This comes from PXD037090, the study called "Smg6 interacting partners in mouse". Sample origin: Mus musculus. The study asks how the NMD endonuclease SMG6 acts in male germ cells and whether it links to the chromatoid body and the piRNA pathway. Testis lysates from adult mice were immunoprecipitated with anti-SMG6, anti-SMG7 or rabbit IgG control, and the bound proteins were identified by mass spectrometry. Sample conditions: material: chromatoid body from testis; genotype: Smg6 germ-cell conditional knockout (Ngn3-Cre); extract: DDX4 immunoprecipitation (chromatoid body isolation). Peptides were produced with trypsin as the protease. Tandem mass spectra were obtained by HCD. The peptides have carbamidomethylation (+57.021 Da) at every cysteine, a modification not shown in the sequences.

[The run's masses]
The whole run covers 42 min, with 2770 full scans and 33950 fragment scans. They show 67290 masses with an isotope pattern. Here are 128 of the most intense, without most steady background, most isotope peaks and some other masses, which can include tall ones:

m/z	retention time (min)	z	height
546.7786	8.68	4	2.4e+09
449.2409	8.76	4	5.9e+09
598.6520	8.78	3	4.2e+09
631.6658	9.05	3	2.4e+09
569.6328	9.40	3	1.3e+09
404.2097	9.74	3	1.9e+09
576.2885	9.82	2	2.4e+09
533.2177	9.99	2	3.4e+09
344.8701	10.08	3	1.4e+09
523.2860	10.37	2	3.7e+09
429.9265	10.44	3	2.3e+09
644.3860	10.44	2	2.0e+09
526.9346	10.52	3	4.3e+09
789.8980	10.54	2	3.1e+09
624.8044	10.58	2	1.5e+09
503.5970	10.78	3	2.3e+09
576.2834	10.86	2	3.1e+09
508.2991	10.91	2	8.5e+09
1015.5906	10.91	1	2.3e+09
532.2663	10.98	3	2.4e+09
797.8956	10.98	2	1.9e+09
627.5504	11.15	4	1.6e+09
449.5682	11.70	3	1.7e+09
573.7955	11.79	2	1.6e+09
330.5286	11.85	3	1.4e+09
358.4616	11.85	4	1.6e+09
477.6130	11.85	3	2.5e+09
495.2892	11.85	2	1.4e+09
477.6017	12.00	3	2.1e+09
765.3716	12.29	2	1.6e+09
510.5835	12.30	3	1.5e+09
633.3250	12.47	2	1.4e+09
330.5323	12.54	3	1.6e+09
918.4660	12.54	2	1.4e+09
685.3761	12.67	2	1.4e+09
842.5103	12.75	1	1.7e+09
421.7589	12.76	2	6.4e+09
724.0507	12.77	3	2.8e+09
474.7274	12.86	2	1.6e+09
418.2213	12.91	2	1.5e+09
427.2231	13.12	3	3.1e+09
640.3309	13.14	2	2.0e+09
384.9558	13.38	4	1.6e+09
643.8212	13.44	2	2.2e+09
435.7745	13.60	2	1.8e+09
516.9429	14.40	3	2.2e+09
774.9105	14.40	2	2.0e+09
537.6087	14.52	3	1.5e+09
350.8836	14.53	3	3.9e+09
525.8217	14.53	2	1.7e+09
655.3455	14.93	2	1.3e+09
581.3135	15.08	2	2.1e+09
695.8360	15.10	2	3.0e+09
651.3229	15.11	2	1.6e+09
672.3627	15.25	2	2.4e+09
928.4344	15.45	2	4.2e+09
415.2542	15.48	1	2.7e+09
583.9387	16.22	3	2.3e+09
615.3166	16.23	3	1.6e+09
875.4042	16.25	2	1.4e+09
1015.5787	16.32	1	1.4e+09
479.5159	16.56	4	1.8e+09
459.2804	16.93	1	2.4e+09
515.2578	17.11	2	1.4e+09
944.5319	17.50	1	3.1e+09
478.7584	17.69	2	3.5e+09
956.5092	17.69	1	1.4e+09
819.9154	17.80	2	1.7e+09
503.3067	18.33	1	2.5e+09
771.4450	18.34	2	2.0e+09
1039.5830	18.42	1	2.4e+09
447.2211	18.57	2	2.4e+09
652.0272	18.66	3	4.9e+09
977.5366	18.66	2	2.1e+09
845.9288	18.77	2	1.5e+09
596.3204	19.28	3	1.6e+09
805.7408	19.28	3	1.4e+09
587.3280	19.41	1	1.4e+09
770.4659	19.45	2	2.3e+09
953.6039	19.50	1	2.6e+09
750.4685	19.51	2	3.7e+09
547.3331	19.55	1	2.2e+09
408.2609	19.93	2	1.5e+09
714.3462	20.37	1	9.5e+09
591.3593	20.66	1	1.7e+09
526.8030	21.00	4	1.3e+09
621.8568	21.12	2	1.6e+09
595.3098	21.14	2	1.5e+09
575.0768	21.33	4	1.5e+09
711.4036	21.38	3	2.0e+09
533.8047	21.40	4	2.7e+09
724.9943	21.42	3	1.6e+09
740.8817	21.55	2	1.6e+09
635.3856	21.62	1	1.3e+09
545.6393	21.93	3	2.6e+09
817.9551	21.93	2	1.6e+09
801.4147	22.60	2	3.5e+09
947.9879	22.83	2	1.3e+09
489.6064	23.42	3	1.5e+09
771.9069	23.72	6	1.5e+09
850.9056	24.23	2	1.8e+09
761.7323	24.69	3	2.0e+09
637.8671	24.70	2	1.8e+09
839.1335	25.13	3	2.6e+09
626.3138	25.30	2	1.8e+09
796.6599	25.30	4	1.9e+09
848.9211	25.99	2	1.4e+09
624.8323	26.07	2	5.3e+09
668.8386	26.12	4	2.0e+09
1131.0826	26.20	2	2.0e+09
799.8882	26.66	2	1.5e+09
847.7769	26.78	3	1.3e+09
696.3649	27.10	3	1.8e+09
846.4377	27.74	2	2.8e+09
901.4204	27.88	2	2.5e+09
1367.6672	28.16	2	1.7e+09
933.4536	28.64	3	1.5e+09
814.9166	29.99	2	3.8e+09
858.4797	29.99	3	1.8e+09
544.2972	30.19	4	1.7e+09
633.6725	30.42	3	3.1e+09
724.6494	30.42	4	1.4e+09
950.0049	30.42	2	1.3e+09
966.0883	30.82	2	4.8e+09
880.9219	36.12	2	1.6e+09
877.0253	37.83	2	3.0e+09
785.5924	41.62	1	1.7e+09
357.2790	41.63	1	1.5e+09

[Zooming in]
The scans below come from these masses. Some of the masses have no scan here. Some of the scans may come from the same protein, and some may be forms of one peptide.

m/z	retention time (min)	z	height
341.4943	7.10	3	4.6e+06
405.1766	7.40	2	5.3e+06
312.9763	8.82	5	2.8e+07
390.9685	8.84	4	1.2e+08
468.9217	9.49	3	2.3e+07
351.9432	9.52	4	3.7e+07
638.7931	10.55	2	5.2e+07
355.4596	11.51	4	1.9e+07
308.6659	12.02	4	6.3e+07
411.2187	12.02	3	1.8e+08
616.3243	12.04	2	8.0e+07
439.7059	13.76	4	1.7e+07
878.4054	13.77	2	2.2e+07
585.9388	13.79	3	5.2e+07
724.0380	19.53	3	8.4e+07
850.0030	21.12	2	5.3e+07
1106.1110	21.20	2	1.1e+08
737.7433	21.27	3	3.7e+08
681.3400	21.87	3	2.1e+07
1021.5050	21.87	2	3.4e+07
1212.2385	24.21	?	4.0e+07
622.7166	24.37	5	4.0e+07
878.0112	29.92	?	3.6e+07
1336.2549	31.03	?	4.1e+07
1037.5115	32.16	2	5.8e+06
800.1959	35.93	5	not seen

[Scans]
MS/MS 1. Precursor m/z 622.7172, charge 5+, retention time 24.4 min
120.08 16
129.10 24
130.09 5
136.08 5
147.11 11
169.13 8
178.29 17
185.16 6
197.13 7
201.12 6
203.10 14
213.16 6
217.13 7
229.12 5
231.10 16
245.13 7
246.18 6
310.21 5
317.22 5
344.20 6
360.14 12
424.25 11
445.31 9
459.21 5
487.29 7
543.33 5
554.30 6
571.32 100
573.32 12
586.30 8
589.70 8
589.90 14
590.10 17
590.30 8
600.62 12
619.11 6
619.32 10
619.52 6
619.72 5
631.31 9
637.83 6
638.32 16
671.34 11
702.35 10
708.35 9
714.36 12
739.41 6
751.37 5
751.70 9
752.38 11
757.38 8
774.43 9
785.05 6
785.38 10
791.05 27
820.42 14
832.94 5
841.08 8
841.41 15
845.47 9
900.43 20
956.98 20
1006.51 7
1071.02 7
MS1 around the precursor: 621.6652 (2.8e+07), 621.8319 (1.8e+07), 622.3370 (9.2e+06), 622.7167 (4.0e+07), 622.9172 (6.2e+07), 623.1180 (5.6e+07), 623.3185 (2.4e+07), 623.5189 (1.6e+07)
Hits:
  FPVLNPATEEVICHVEEGDKADVDKAVK: 99%
Peak assignments: {"120.08": "imm. F", "129.10": "y_1-H2O", "130.09": "y_1-NH3", "147.11": "y_1", "169.13": "PV-CO internal", "185.16": "VL-CO internal", "197.13": "PV internal", "201.12": "EV-CO internal", "203.10": "TE-CO internal", "213.16": "VL internal", "217.13": "a_2", "229.12": "EV internal", "231.10": "TE internal", "245.13": "b_2", "246.18": "y_2", "310.21": "PVL internal", "317.22": "y_3", "344.20": "b_3", "360.14": "TEE internal", "424.25": "PVLN internal", "445.31": "y_4", "459.21": "TEEV internal", "487.29": "y_9 2+", "543.33": "a_5", "554.30": "b_5-NH3", "571.32": "b_5", "600.62": "y_16 3+", "619.11": "prec-H2O 5+", "619.32": "prec-NH3 5+", "619.52": "prec-NH3 5+ iso1", "619.72": "prec-NH3 5+ iso2", "637.83": "y_12 2+", "638.32": "y_17 3+", "671.34": "y_18 3+", "702.35": "y_13 2+", "714.36": "y_19 3+", "739.41": "b_7", "757.38": "y_20 3+", "774.43": "y_7", "791.05": "y_21 3+", "820.42": "y_15 2+", "845.47": "y_8", "900.43": "y_16 2+", "956.98": "y_17 2+", "1006.51": "y_18 2+", "1071.02": "y_19 2+"}

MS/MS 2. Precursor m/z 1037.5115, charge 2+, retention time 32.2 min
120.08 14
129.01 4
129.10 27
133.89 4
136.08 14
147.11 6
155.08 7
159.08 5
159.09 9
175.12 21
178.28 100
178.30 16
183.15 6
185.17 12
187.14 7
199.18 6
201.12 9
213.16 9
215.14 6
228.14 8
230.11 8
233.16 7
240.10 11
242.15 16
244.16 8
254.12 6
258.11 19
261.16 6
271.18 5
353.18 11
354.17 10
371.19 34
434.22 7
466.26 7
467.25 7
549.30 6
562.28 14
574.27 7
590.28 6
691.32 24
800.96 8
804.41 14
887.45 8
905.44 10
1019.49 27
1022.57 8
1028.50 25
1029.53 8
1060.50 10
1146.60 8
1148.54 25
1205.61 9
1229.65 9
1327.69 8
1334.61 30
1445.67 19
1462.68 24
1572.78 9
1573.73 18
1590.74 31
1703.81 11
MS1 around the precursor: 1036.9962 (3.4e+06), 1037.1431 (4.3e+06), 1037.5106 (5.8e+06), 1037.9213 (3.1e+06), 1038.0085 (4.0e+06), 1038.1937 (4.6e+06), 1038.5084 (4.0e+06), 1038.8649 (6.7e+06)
Hits:
  QELIQQWENTIEQMQR: 90%
Peak assignments: {"159.09": "imm. W", "175.12": "y_1", "187.14": "TI-CO internal", "215.14": "TI internal", "230.11": "a_2", "240.10": "b_2-H2O", "242.15": "IQ internal", "258.11": "b_2", "353.18": "b_3-H2O", "354.17": "b_3-NH3", "371.19": "b_3", "434.22": "y_3", "467.25": "b_4-NH3", "562.28": "y_4", "691.32": "y_5", "804.41": "y_6", "887.45": "y_7-H2O", "905.44": "y_7", "1019.49": "y_8", "1028.50": "prec-H2O 2+", "1148.54": "y_9", "1334.61": "y_10", "1462.68": "y_11", "1590.74": "y_12", "1703.81": "y_13"}

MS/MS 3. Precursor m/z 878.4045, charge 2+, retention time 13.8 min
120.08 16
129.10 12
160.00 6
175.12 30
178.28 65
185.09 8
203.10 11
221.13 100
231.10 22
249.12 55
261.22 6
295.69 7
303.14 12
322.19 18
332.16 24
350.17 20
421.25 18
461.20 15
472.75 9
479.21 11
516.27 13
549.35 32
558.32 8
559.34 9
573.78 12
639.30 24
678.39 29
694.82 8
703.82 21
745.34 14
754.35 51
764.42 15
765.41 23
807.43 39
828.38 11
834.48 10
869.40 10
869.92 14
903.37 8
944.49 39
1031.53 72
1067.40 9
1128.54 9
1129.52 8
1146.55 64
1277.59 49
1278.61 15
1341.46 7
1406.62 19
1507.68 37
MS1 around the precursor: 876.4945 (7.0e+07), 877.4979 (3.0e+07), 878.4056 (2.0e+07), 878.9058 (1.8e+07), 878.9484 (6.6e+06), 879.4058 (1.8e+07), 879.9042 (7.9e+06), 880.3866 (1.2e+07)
Hits:
  TFTEMDSHEEKVFR: 99%
Peak assignments: {"120.08": "imm. F", "175.12": "y_1", "203.10": "TE-CO internal", "221.13": "a_2", "231.10": "TE internal", "249.12": "b_2", "322.19": "y_2", "332.16": "b_3-H2O", "350.17": "b_3", "421.25": "y_3", "461.20": "b_4-H2O", "472.75": "y_7 2+", "479.21": "b_4", "516.27": "y_8 2+", "549.35": "y_4", "573.78": "y_9 2+", "639.30": "y_10 2+", "678.39": "y_5", "694.82": "y_11-H2O 2+", "703.82": "y_11 2+", "745.34": "y_12-H2O 2+", "754.35": "y_12 2+", "807.43": "y_6", "869.40": "prec-H2O 2+", "944.49": "y_7", "1031.53": "y_8", "1128.54": "y_9-H2O", "1129.52": "y_9-NH3", "1146.55": "y_9", "1277.59": "y_10", "1406.62": "y_11", "1507.68": "y_12"}

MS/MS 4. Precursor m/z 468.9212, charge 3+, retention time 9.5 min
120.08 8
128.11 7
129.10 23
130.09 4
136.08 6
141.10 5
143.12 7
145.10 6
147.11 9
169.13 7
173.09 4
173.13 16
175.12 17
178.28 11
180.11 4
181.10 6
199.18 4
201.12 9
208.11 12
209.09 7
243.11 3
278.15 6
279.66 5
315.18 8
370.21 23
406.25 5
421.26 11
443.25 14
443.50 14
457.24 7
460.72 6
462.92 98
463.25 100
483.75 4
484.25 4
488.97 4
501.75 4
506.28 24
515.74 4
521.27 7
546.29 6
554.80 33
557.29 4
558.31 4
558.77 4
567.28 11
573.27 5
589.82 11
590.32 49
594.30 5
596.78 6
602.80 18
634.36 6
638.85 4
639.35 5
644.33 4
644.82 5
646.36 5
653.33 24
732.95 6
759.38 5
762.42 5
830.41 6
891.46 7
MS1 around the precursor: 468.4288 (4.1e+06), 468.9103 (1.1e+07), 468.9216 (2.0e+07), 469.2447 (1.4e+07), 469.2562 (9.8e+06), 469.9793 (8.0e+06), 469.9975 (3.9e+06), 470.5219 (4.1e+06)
Hits:
  QPAPPREAHFVR: 99%
Peak assignments: {"120.08": "imm. F", "175.12": "y_1", "208.11": "b_2-H2O", "209.09": "b_2-NH3", "279.66": "y_4 2+", "315.18": "y_5 2+", "370.21": "y_9 3+", "421.26": "y_3", "462.92": "prec-H2O 3+", "463.25": "prec-NH3 3+", "483.75": "b_9-H2O 2+", "484.25": "b_9-NH3 2+", "506.28": "y_8 2+", "546.29": "y_9-NH3 2+", "554.80": "y_9 2+", "557.29": "b_10-H2O 2+", "558.31": "y_4", "590.32": "y_10 2+", "638.85": "y_11 2+", "639.35": "y_11 2+ iso1", "759.38": "b_7-NH3", "830.41": "b_8-NH3"}

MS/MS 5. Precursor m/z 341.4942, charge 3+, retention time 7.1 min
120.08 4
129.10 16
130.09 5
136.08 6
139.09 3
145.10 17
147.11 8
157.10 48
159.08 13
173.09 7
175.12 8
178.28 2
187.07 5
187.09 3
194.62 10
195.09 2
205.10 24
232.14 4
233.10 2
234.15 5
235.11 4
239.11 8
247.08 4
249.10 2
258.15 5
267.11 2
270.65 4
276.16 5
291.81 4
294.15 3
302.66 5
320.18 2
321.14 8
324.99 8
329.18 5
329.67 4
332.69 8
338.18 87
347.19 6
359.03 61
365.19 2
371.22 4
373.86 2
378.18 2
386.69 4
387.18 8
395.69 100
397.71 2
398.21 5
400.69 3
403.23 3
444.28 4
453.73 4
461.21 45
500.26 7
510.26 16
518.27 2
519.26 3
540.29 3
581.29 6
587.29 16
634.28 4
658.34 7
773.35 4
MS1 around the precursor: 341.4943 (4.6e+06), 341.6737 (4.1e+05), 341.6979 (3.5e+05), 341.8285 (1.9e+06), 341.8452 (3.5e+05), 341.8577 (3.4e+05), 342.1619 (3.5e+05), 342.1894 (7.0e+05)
Hits:
  TMDASERGR: 99%
Peak assignments: {"159.08": "AS internal", "175.12": "y_1", "187.07": "DA internal", "194.62": "y_3 2+", "205.10": "a_2", "232.14": "y_2", "233.10": "b_2", "247.08": "MD internal", "294.15": "y_5-NH3 2+", "302.66": "y_5 2+", "329.18": "y_6-H2O 2+", "329.67": "y_6-NH3 2+", "338.18": "y_6 2+", "371.22": "y_3-NH3", "386.69": "y_7-H2O 2+", "387.18": "y_7-NH3 2+", "395.69": "y_7 2+", "461.21": "y_8 2+", "500.26": "y_4-NH3", "587.29": "y_5-NH3", "773.35": "y_7-NH3"}

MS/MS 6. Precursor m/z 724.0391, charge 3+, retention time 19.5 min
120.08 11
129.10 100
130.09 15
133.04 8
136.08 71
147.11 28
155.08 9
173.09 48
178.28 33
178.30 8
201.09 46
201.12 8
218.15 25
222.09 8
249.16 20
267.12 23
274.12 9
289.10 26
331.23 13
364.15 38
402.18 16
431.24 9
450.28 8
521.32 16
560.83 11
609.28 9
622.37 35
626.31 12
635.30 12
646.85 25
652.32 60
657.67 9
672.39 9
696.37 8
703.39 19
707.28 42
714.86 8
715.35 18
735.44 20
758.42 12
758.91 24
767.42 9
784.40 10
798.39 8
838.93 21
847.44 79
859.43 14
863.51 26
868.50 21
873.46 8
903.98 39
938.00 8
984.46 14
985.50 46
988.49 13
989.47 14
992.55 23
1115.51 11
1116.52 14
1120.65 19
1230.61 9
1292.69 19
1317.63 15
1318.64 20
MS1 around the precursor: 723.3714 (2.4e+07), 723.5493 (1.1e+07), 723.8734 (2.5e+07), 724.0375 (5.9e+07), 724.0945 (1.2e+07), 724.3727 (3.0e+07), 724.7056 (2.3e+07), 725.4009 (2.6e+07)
Hits:
  AEYLCQIGDKEGALTAFRK: 99%
Peak assignments: {"120.08": "imm. F", "129.10": "y_1-H2O", "130.09": "y_1-NH3", "133.04": "imm. C(cam)", "136.08": "imm. Y", "147.11": "y_1", "173.09": "a_2", "201.09": "b_2", "274.12": "LC internal", "289.10": "CQ internal", "364.15": "b_3", "402.18": "LCQ internal", "450.28": "y_3", "521.32": "y_4", "560.83": "y_10 2+", "622.37": "y_5", "646.85": "y_12 2+", "703.39": "y_13 2+", "735.44": "y_6", "758.42": "y_14-H2O 2+", "758.91": "y_14-NH3 2+", "767.42": "y_14 2+", "838.93": "y_15-NH3 2+", "847.44": "y_15 2+", "863.51": "y_8", "903.98": "y_16 2+", "985.50": "y_17 2+", "992.55": "y_9", "1120.65": "y_10", "1292.69": "y_12"}
Likely also present: KSEIEYYAMLAK [z=2] - y_2 218.15, y_3 331.23, y_6 696.37, y_7 859.43, b_8 984.46, y_10 1230.61, y_11 1317.63

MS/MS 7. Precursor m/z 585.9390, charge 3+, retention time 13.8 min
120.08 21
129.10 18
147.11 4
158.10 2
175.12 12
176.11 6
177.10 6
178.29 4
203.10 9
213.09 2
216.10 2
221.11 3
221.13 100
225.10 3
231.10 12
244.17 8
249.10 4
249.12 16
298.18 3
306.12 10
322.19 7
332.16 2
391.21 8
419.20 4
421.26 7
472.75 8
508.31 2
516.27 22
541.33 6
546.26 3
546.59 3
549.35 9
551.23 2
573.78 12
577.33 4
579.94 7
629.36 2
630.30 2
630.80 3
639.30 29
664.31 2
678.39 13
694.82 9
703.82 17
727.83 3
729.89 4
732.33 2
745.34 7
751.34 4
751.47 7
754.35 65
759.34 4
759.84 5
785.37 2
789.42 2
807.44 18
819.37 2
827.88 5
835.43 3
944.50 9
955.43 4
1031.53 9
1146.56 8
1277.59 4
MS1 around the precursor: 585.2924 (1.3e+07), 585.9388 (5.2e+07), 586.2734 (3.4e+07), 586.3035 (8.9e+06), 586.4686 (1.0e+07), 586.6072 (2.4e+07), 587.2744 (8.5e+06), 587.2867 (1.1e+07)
The same neutral mass as scan 3, at another charge and at about the same time. Shared peaks include that scan's y_8, y_8 2+, y_9, y_9 2+, y_10, y_10 2+, y_11 2+ and y_12 2+.
Hits:
  TFTEMDSHEEKVFR: 99%
Peak assignments: {"120.08": "imm. F", "158.10": "y_1-NH3", "175.12": "y_1", "203.10": "TE-CO internal", "213.09": "TE-H2O internal", "221.13": "a_2", "225.10": "SH internal", "231.10": "TE internal", "249.12": "b_2", "322.19": "y_2", "332.16": "b_3-H2O", "421.26": "y_3", "472.75": "y_7 2+", "516.27": "y_8 2+", "549.35": "y_4", "573.78": "y_9 2+", "579.94": "prec-H2O 3+", "630.30": "y_10-H2O 2+", "630.80": "y_10-H2O 2+ iso1", "639.30": "y_10 2+", "678.39": "y_5", "694.82": "y_11-H2O 2+", "703.82": "y_11 2+", "745.34": "y_12-H2O 2+", "754.35": "y_12 2+", "789.42": "y_6-H2O", "807.44": "y_6", "819.37": "y_13-NH3 2+", "827.88": "y_13 2+", "944.50": "y_7", "1031.53": "y_8", "1146.56": "y_9", "1277.59": "y_10"}

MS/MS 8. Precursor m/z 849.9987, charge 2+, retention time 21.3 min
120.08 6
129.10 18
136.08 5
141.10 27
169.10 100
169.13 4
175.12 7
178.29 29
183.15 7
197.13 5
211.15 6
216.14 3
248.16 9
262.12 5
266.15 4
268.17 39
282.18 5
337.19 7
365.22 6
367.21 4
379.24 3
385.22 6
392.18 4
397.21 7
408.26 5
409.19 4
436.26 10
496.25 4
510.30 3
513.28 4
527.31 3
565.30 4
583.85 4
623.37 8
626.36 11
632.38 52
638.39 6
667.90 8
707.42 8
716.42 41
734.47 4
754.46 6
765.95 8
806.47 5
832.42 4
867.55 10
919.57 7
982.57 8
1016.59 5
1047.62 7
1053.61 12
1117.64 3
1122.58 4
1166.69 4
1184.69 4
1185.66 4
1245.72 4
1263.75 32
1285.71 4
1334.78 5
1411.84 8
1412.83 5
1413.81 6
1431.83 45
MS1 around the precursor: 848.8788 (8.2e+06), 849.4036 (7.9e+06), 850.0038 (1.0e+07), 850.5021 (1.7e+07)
Hits:
  PAVPAPLADLKIQHTK: 99%
Peak assignments: {"129.10": "y_1-H2O", "141.10": "a_2", "169.10": "b_2", "169.13": "VP-CO internal", "183.15": "PL-CO internal", "197.13": "VP internal", "211.15": "PL internal", "248.16": "y_2", "266.15": "PAP internal", "268.17": "b_3", "282.18": "APL internal", "365.22": "b_4", "367.21": "y_3-H2O", "385.22": "y_3", "397.21": "PLAD internal", "408.26": "a_5", "436.26": "b_5", "496.25": "y_4-NH3", "510.30": "PLADL internal", "513.28": "y_4", "527.31": "y_9 2+", "565.30": "PAPLAD internal", "583.85": "y_10 2+", "623.37": "y_11-H2O 2+", "626.36": "y_5", "632.38": "y_11 2+", "638.39": "PLADLK internal", "667.90": "y_12 2+", "707.42": "y_13-H2O 2+", "716.42": "y_13 2+", "754.46": "y_6", "765.95": "y_14 2+", "867.55": "y_7", "982.57": "y_8", "1053.61": "y_9", "1166.69": "y_10", "1263.75": "y_11", "1334.78": "y_12", "1413.81": "y_13-H2O", "1431.83": "y_13"}

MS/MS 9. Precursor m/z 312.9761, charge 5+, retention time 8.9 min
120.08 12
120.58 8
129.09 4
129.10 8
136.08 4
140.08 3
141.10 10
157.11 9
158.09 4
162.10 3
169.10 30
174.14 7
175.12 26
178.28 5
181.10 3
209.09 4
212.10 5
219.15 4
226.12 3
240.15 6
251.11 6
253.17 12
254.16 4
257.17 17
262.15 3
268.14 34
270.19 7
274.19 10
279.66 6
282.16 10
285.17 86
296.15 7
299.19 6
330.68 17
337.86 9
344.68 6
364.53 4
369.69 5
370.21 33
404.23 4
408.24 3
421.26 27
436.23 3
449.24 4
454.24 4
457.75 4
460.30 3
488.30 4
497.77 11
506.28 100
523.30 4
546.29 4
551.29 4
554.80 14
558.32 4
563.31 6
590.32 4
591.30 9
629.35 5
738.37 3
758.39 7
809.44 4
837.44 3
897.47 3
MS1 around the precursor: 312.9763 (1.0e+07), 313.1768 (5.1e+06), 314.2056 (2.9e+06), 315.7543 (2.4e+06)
Relative to scan 4, the neutral mass is about 156.10 Da heavier. The peaks in common include that scan's y_1, y_3, y_4, y_4 2+, y_8 2+, y_9 2+, y_9 3+ and y_10 2+.
Hits:
  RQPAPPREAHFVR: 99%
Peak assignments: {"120.08": "imm. F", "157.11": "y_1-H2O", "158.09": "y_1-NH3", "175.12": "y_1", "226.12": "QP internal", "254.16": "PR internal", "257.17": "a_2", "268.14": "b_2-NH3", "274.19": "y_2", "279.66": "y_4 2+", "285.17": "b_2", "337.86": "y_8 3+", "370.21": "y_9 3+", "404.23": "y_3-NH3", "421.26": "y_3", "436.23": "b_4-NH3", "449.24": "y_7-NH3 2+", "454.24": "PREA internal", "457.75": "y_7 2+", "497.77": "y_8-NH3 2+", "506.28": "y_8 2+", "546.29": "y_9-NH3 2+", "551.29": "PPREA internal", "554.80": "y_9 2+", "558.32": "y_4", "590.32": "y_10 2+", "591.30": "PREAH internal", "629.35": "y_5", "738.37": "PREAHF internal", "758.39": "y_6", "897.47": "y_7-NH3"}

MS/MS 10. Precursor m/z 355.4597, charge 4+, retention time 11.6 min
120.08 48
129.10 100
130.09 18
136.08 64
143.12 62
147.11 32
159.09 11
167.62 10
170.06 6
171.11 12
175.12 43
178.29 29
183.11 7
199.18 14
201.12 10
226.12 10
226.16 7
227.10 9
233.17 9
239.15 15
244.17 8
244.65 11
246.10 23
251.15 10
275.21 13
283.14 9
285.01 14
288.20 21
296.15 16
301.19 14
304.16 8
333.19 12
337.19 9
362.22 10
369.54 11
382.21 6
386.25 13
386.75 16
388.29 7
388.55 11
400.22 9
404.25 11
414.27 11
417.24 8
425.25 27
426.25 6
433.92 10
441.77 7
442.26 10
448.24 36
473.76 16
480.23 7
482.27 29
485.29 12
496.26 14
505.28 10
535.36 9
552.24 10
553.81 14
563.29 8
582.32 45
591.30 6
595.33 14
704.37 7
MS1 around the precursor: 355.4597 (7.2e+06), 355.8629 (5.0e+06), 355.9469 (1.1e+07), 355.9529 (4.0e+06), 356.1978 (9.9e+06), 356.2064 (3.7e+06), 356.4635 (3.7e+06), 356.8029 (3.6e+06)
Hits:
  KLHNDLYFIKK: 90%
Peak assignments: {"120.08": "imm. F", "129.10": "y_1-H2O", "130.09": "y_1-NH3", "136.08": "imm. Y", "147.11": "y_1", "275.21": "y_2", "296.15": "b_5-NH3 2+", "382.21": "b_9 3+", "388.29": "y_3", "480.23": "LHND internal", "535.36": "y_4", "591.30": "b_5-NH3", "704.37": "b_6-NH3"}

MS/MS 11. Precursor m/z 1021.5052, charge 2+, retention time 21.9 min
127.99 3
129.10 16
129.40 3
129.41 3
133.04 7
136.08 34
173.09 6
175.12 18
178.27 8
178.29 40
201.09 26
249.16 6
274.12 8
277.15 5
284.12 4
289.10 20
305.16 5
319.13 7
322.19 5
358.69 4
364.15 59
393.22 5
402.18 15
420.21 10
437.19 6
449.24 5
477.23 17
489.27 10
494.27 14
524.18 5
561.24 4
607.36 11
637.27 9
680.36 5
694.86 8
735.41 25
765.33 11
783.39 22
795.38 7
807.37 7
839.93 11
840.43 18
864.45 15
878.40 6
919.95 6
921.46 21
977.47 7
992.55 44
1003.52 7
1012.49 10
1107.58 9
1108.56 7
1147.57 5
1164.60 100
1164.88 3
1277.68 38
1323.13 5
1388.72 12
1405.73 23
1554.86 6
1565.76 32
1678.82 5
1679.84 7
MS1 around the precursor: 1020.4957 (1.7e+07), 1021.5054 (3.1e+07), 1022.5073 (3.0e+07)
Compared with scan 6, this peptide measures about 128.10 Da lighter. The peaks in common include scan 6's b_2 and b_3. Moved by the same mass: that scan's y_3 to 322.19 (y_2 here), y_4 to 393.22 (y_3 here), y_5 to 494.27 (y_4 here), y_8 to 735.41 (y_7 here), y_9 to 864.45 (y_8 here).
Hits:
  AEYLCQIGDKEGALTAFR: 99%
Peak assignments: {"133.04": "imm. C(cam)", "136.08": "imm. Y", "173.09": "a_2", "175.12": "y_1", "201.09": "b_2", "249.16": "YL-CO internal", "274.12": "LC internal", "277.15": "YL internal", "289.10": "CQ internal", "305.16": "y_2-NH3", "322.19": "y_2", "364.15": "b_3", "393.22": "y_3", "402.18": "LCQ internal", "437.19": "YLC internal", "449.24": "a_4", "477.23": "b_4", "494.27": "y_4", "607.36": "y_5", "637.27": "b_5", "694.86": "y_13-NH3 2+", "735.41": "y_7", "765.33": "b_6", "783.39": "y_14 2+", "839.93": "y_15 2+", "840.43": "y_15 2+ iso1", "864.45": "y_8", "878.40": "b_7", "921.46": "y_16 2+", "977.47": "y_17-NH3 2+", "992.55": "y_9", "1012.49": "prec-H2O 2+", "1107.58": "y_10", "1147.57": "y_11-NH3", "1164.60": "y_11", "1277.68": "y_12", "1388.72": "y_13-NH3", "1405.73": "y_13", "1565.76": "y_14"}

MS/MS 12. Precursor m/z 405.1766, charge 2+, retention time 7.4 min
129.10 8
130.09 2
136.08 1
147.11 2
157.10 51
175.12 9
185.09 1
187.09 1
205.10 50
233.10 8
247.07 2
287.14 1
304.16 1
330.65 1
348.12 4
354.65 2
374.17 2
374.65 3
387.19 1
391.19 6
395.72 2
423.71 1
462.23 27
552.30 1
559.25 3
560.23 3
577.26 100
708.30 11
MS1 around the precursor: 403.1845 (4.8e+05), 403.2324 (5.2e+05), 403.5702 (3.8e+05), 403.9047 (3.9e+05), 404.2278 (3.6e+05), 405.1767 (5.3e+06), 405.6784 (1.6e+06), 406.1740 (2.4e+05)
Relative to scan 5, this peptide measures about 213.12 Da lighter. Recurring here: scan 5's b_2 and y_1. Moved by the same mass, divided by the ion's charge: scan 5's y_8 2+ to 354.65 (y_6 2+ here).
Hits:
  TMDASER: 99%
Peak assignments: {"175.12": "y_1", "205.10": "a_2", "233.10": "b_2", "247.07": "MD internal", "287.14": "y_2-NH3", "304.16": "y_2", "348.12": "b_3", "354.65": "y_6 2+", "374.17": "y_3-NH3", "391.19": "y_3", "462.23": "y_4", "559.25": "y_5-H2O", "560.23": "y_5-NH3", "577.26": "y_5", "708.30": "y_6"}

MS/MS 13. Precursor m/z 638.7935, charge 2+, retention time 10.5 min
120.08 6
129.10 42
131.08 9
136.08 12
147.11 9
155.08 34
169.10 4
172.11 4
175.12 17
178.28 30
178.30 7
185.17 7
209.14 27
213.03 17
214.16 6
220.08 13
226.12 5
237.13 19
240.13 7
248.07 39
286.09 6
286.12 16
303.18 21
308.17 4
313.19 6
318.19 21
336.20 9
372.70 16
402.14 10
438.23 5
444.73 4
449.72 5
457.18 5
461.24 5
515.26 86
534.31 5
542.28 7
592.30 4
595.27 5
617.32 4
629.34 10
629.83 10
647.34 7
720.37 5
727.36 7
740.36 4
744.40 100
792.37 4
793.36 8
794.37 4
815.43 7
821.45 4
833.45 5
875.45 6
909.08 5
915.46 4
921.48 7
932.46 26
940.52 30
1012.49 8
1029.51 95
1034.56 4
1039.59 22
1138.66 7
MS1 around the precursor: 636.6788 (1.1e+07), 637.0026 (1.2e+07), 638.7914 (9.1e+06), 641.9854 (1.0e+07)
Hits:
  KSEDNDGDLQR: 45%
  another sequence or form: 55%
Peak assignments: {"175.12": "y_1", "303.18": "y_2"}
Likely also present: HVVPNEVVVQR [z=2] - b_2 237.13, b_3 336.20, y_8 940.52, y_9 1039.59, y_10 1138.66

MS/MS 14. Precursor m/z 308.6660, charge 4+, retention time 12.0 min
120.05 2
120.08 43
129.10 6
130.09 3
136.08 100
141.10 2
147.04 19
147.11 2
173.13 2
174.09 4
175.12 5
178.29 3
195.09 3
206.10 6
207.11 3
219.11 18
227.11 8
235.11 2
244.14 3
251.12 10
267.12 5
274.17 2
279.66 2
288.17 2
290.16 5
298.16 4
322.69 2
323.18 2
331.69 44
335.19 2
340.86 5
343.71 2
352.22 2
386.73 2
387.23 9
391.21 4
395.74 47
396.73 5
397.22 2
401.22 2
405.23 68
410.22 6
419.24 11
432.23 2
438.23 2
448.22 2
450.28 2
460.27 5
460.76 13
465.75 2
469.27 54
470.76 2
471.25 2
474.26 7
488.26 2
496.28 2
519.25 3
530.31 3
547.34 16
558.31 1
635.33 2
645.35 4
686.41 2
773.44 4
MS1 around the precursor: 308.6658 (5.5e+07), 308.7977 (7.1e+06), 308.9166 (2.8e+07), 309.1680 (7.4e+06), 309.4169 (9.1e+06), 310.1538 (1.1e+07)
Hits:
  YMFSRPFRK: 99%
Peak assignments: {"120.08": "imm. F", "129.10": "y_1-H2O", "130.09": "y_1-NH3", "136.08": "imm. Y", "147.11": "y_1", "207.11": "FS-CO internal", "235.11": "FS internal", "244.14": "SR internal", "267.12": "a_2", "274.17": "y_4 2+", "343.71": "y_5-NH3 2+", "352.22": "y_5 2+", "386.73": "y_6-H2O 2+", "387.23": "y_6-NH3 2+", "391.21": "FSR internal", "395.74": "y_6 2+", "450.28": "y_3", "460.27": "y_7-H2O 2+", "460.76": "y_7-NH3 2+", "469.27": "y_7 2+", "488.26": "FSRP internal", "530.31": "y_4-NH3", "547.34": "y_4", "686.41": "y_5-NH3", "773.44": "y_6-NH3"}

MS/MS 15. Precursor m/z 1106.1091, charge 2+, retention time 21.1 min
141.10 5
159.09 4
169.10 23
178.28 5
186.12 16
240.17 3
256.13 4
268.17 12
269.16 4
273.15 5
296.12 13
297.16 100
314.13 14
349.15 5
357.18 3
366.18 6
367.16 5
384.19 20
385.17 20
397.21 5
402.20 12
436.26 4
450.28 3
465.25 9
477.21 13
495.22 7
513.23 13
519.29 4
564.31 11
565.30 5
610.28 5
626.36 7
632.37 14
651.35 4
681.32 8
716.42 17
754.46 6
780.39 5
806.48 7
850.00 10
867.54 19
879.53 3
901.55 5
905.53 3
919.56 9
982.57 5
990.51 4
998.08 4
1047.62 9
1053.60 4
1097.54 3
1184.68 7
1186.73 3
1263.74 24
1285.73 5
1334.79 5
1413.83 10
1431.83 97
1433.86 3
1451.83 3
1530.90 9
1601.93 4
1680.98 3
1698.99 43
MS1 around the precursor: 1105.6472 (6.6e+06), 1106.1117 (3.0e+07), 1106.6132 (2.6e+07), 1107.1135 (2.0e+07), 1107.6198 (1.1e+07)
Against scan 8, the neutral mass is about 512.22 Da heavier. Shared peaks include that scan's y_7, y_8, y_9, y_11, y_11 2+, y_12, y_13 and y_13 2+. Moved by the same mass: scan 8's b_2 to 681.32 (b_7 here), b_3 to 780.39 (b_8 here).
Hits:
  [Acetyl]-SSPAQPAVPAPLADLKIQHTK: 99%
Peak assignments: {"141.10": "PA-CO internal", "169.10": "PA internal", "256.13": "SPA internal", "268.17": "PAV internal", "296.12": "b_3-H2O", "297.16": "PAQ internal", "314.13": "b_3", "357.18": "a_4", "367.16": "b_4-H2O", "384.19": "SPAQ internal", "385.17": "b_4", "397.21": "PLAD internal", "436.26": "PAVPA internal", "465.25": "PAQPA internal", "495.22": "b_5-H2O", "513.23": "b_5", "564.31": "PAQPAV internal", "565.30": "PAPLAD internal", "610.28": "b_6", "626.36": "y_5", "632.37": "y_11 2+", "681.32": "b_7", "716.42": "y_13 2+", "754.46": "y_6", "780.39": "b_8", "850.00": "y_16 2+", "867.54": "y_7", "982.57": "y_8", "998.08": "y_19 2+", "1053.60": "y_9", "1263.74": "y_11", "1334.79": "y_12", "1413.83": "y_13-H2O", "1431.83": "y_13", "1530.90": "y_14", "1601.93": "y_15", "1680.98": "y_16-H2O", "1698.99": "y_16"}

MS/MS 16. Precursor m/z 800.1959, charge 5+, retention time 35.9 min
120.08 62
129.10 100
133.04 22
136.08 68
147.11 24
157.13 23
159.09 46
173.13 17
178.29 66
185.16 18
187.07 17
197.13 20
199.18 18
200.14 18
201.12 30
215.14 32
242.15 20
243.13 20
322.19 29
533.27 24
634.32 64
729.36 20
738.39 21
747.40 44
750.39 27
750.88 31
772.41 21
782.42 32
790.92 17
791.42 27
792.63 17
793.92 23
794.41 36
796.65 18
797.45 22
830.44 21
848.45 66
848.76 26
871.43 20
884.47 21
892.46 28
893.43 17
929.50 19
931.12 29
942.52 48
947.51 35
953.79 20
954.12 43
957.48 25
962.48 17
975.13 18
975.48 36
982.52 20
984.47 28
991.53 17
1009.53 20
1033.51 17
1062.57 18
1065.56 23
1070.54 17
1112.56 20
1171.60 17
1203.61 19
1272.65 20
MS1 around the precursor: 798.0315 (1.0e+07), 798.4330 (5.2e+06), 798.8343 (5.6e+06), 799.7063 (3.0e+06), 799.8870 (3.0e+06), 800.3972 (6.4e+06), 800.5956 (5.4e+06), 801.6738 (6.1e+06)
Hits:
  IAHLAQIEDDRAAMVISWHLASDMDCVVTLTTDAAR at M+1: 90%
Peak assignments: {"133.04": "imm. C(cam)", "157.13": "a_2", "159.09": "imm. W", "322.19": "b_3", "533.27": "y_5", "634.32": "y_6", "747.40": "y_7", "830.44": "y_8-H2O", "848.45": "y_8", "848.76": "b_23 3+", "929.50": "y_9-H2O", "947.51": "y_9", "991.53": "b_9", "1070.54": "b_19-H2O 2+", "1171.60": "b_21 2+", "1272.65": "b_23 2+"}

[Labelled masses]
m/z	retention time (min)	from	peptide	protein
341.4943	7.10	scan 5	TMDASERGR	Aldh1a1 (or a close relative)
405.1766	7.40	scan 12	TMDASER	Aldh1a1 (or a close relative)
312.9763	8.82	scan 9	RQPAPPREAHFVR	Rpl21
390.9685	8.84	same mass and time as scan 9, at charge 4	RQPAPPREAHFVR	Rpl21
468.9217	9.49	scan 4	QPAPPREAHFVR	Rpl21
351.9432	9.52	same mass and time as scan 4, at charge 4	QPAPPREAHFVR	Rpl21
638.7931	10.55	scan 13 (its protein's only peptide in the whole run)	KSEDNDGDLQR (only a guess)	Vmn2r122, if the peptide is right (rests on one peptide)
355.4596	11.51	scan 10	KLHNDLYFIKK	Ccdc39
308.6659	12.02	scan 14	YMFSRPFRK	Rpl21
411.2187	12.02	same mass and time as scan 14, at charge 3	YMFSRPFRK	Rpl21
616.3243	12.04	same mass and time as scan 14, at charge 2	YMFSRPFRK	Rpl21
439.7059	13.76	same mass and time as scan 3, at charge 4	TFTEMDSHEEKVFR	Arcn1
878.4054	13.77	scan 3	TFTEMDSHEEKVFR	Arcn1
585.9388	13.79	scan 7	TFTEMDSHEEKVFR	Arcn1
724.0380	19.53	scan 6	AEYLCQIGDKEGALTAFRK	Psmd6
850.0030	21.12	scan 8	PAVPAPLADLKIQHTK	Aldh1a1
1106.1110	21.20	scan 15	[Acetyl]-SSPAQPAVPAPLADLKIQHTK	Aldh1a1
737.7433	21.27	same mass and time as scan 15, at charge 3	[Acetyl]-SSPAQPAVPAPLADLKIQHTK	Aldh1a1
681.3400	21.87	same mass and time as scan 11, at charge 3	AEYLCQIGDKEGALTAFR	Psmd6
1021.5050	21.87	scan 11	AEYLCQIGDKEGALTAFR	Psmd6
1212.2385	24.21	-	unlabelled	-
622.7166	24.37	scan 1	FPVLNPATEEVICHVEEGDKADVDKAVK	Aldh1a1 (or a close relative)
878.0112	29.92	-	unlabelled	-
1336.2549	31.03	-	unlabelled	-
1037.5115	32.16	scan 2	QELIQQWENTIEQMQR	Ccdc39
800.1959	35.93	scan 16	IAHLAQIEDDRAAMVISWHLASDMDCVVTLTTDAAR at M+1	Smchd1

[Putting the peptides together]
- Scans 1, 5, 8, 12 and 15: 5 peptides of Aldehyde dehydrogenase 1A1 (Aldh1a1, P24549). These scans cover residues 2-22, 38-65 and 79-87 of its 501 residues. 3 of the peptides could also come from a close relative.
- Scans 2 and 10: 2 peptides of Coiled-coil domain-containing protein 39 (Ccdc39, Q9D5Y1). These scans cover residues 221-236 and 507-517 of its 937 residues.
- Scans 4, 9 and 14: 3 peptides of Large ribosomal subunit protein eL21 (Rpl21, O09167). These scans cover residues 13-21 and 130-142 of its 160 residues.
- Scans 6 and 11: 2 peptides of 26S proteasome non-ATPase regulatory subunit 6 (Psmd6, Q99JI4). These scans cover residues 108-126 of its 389 residues.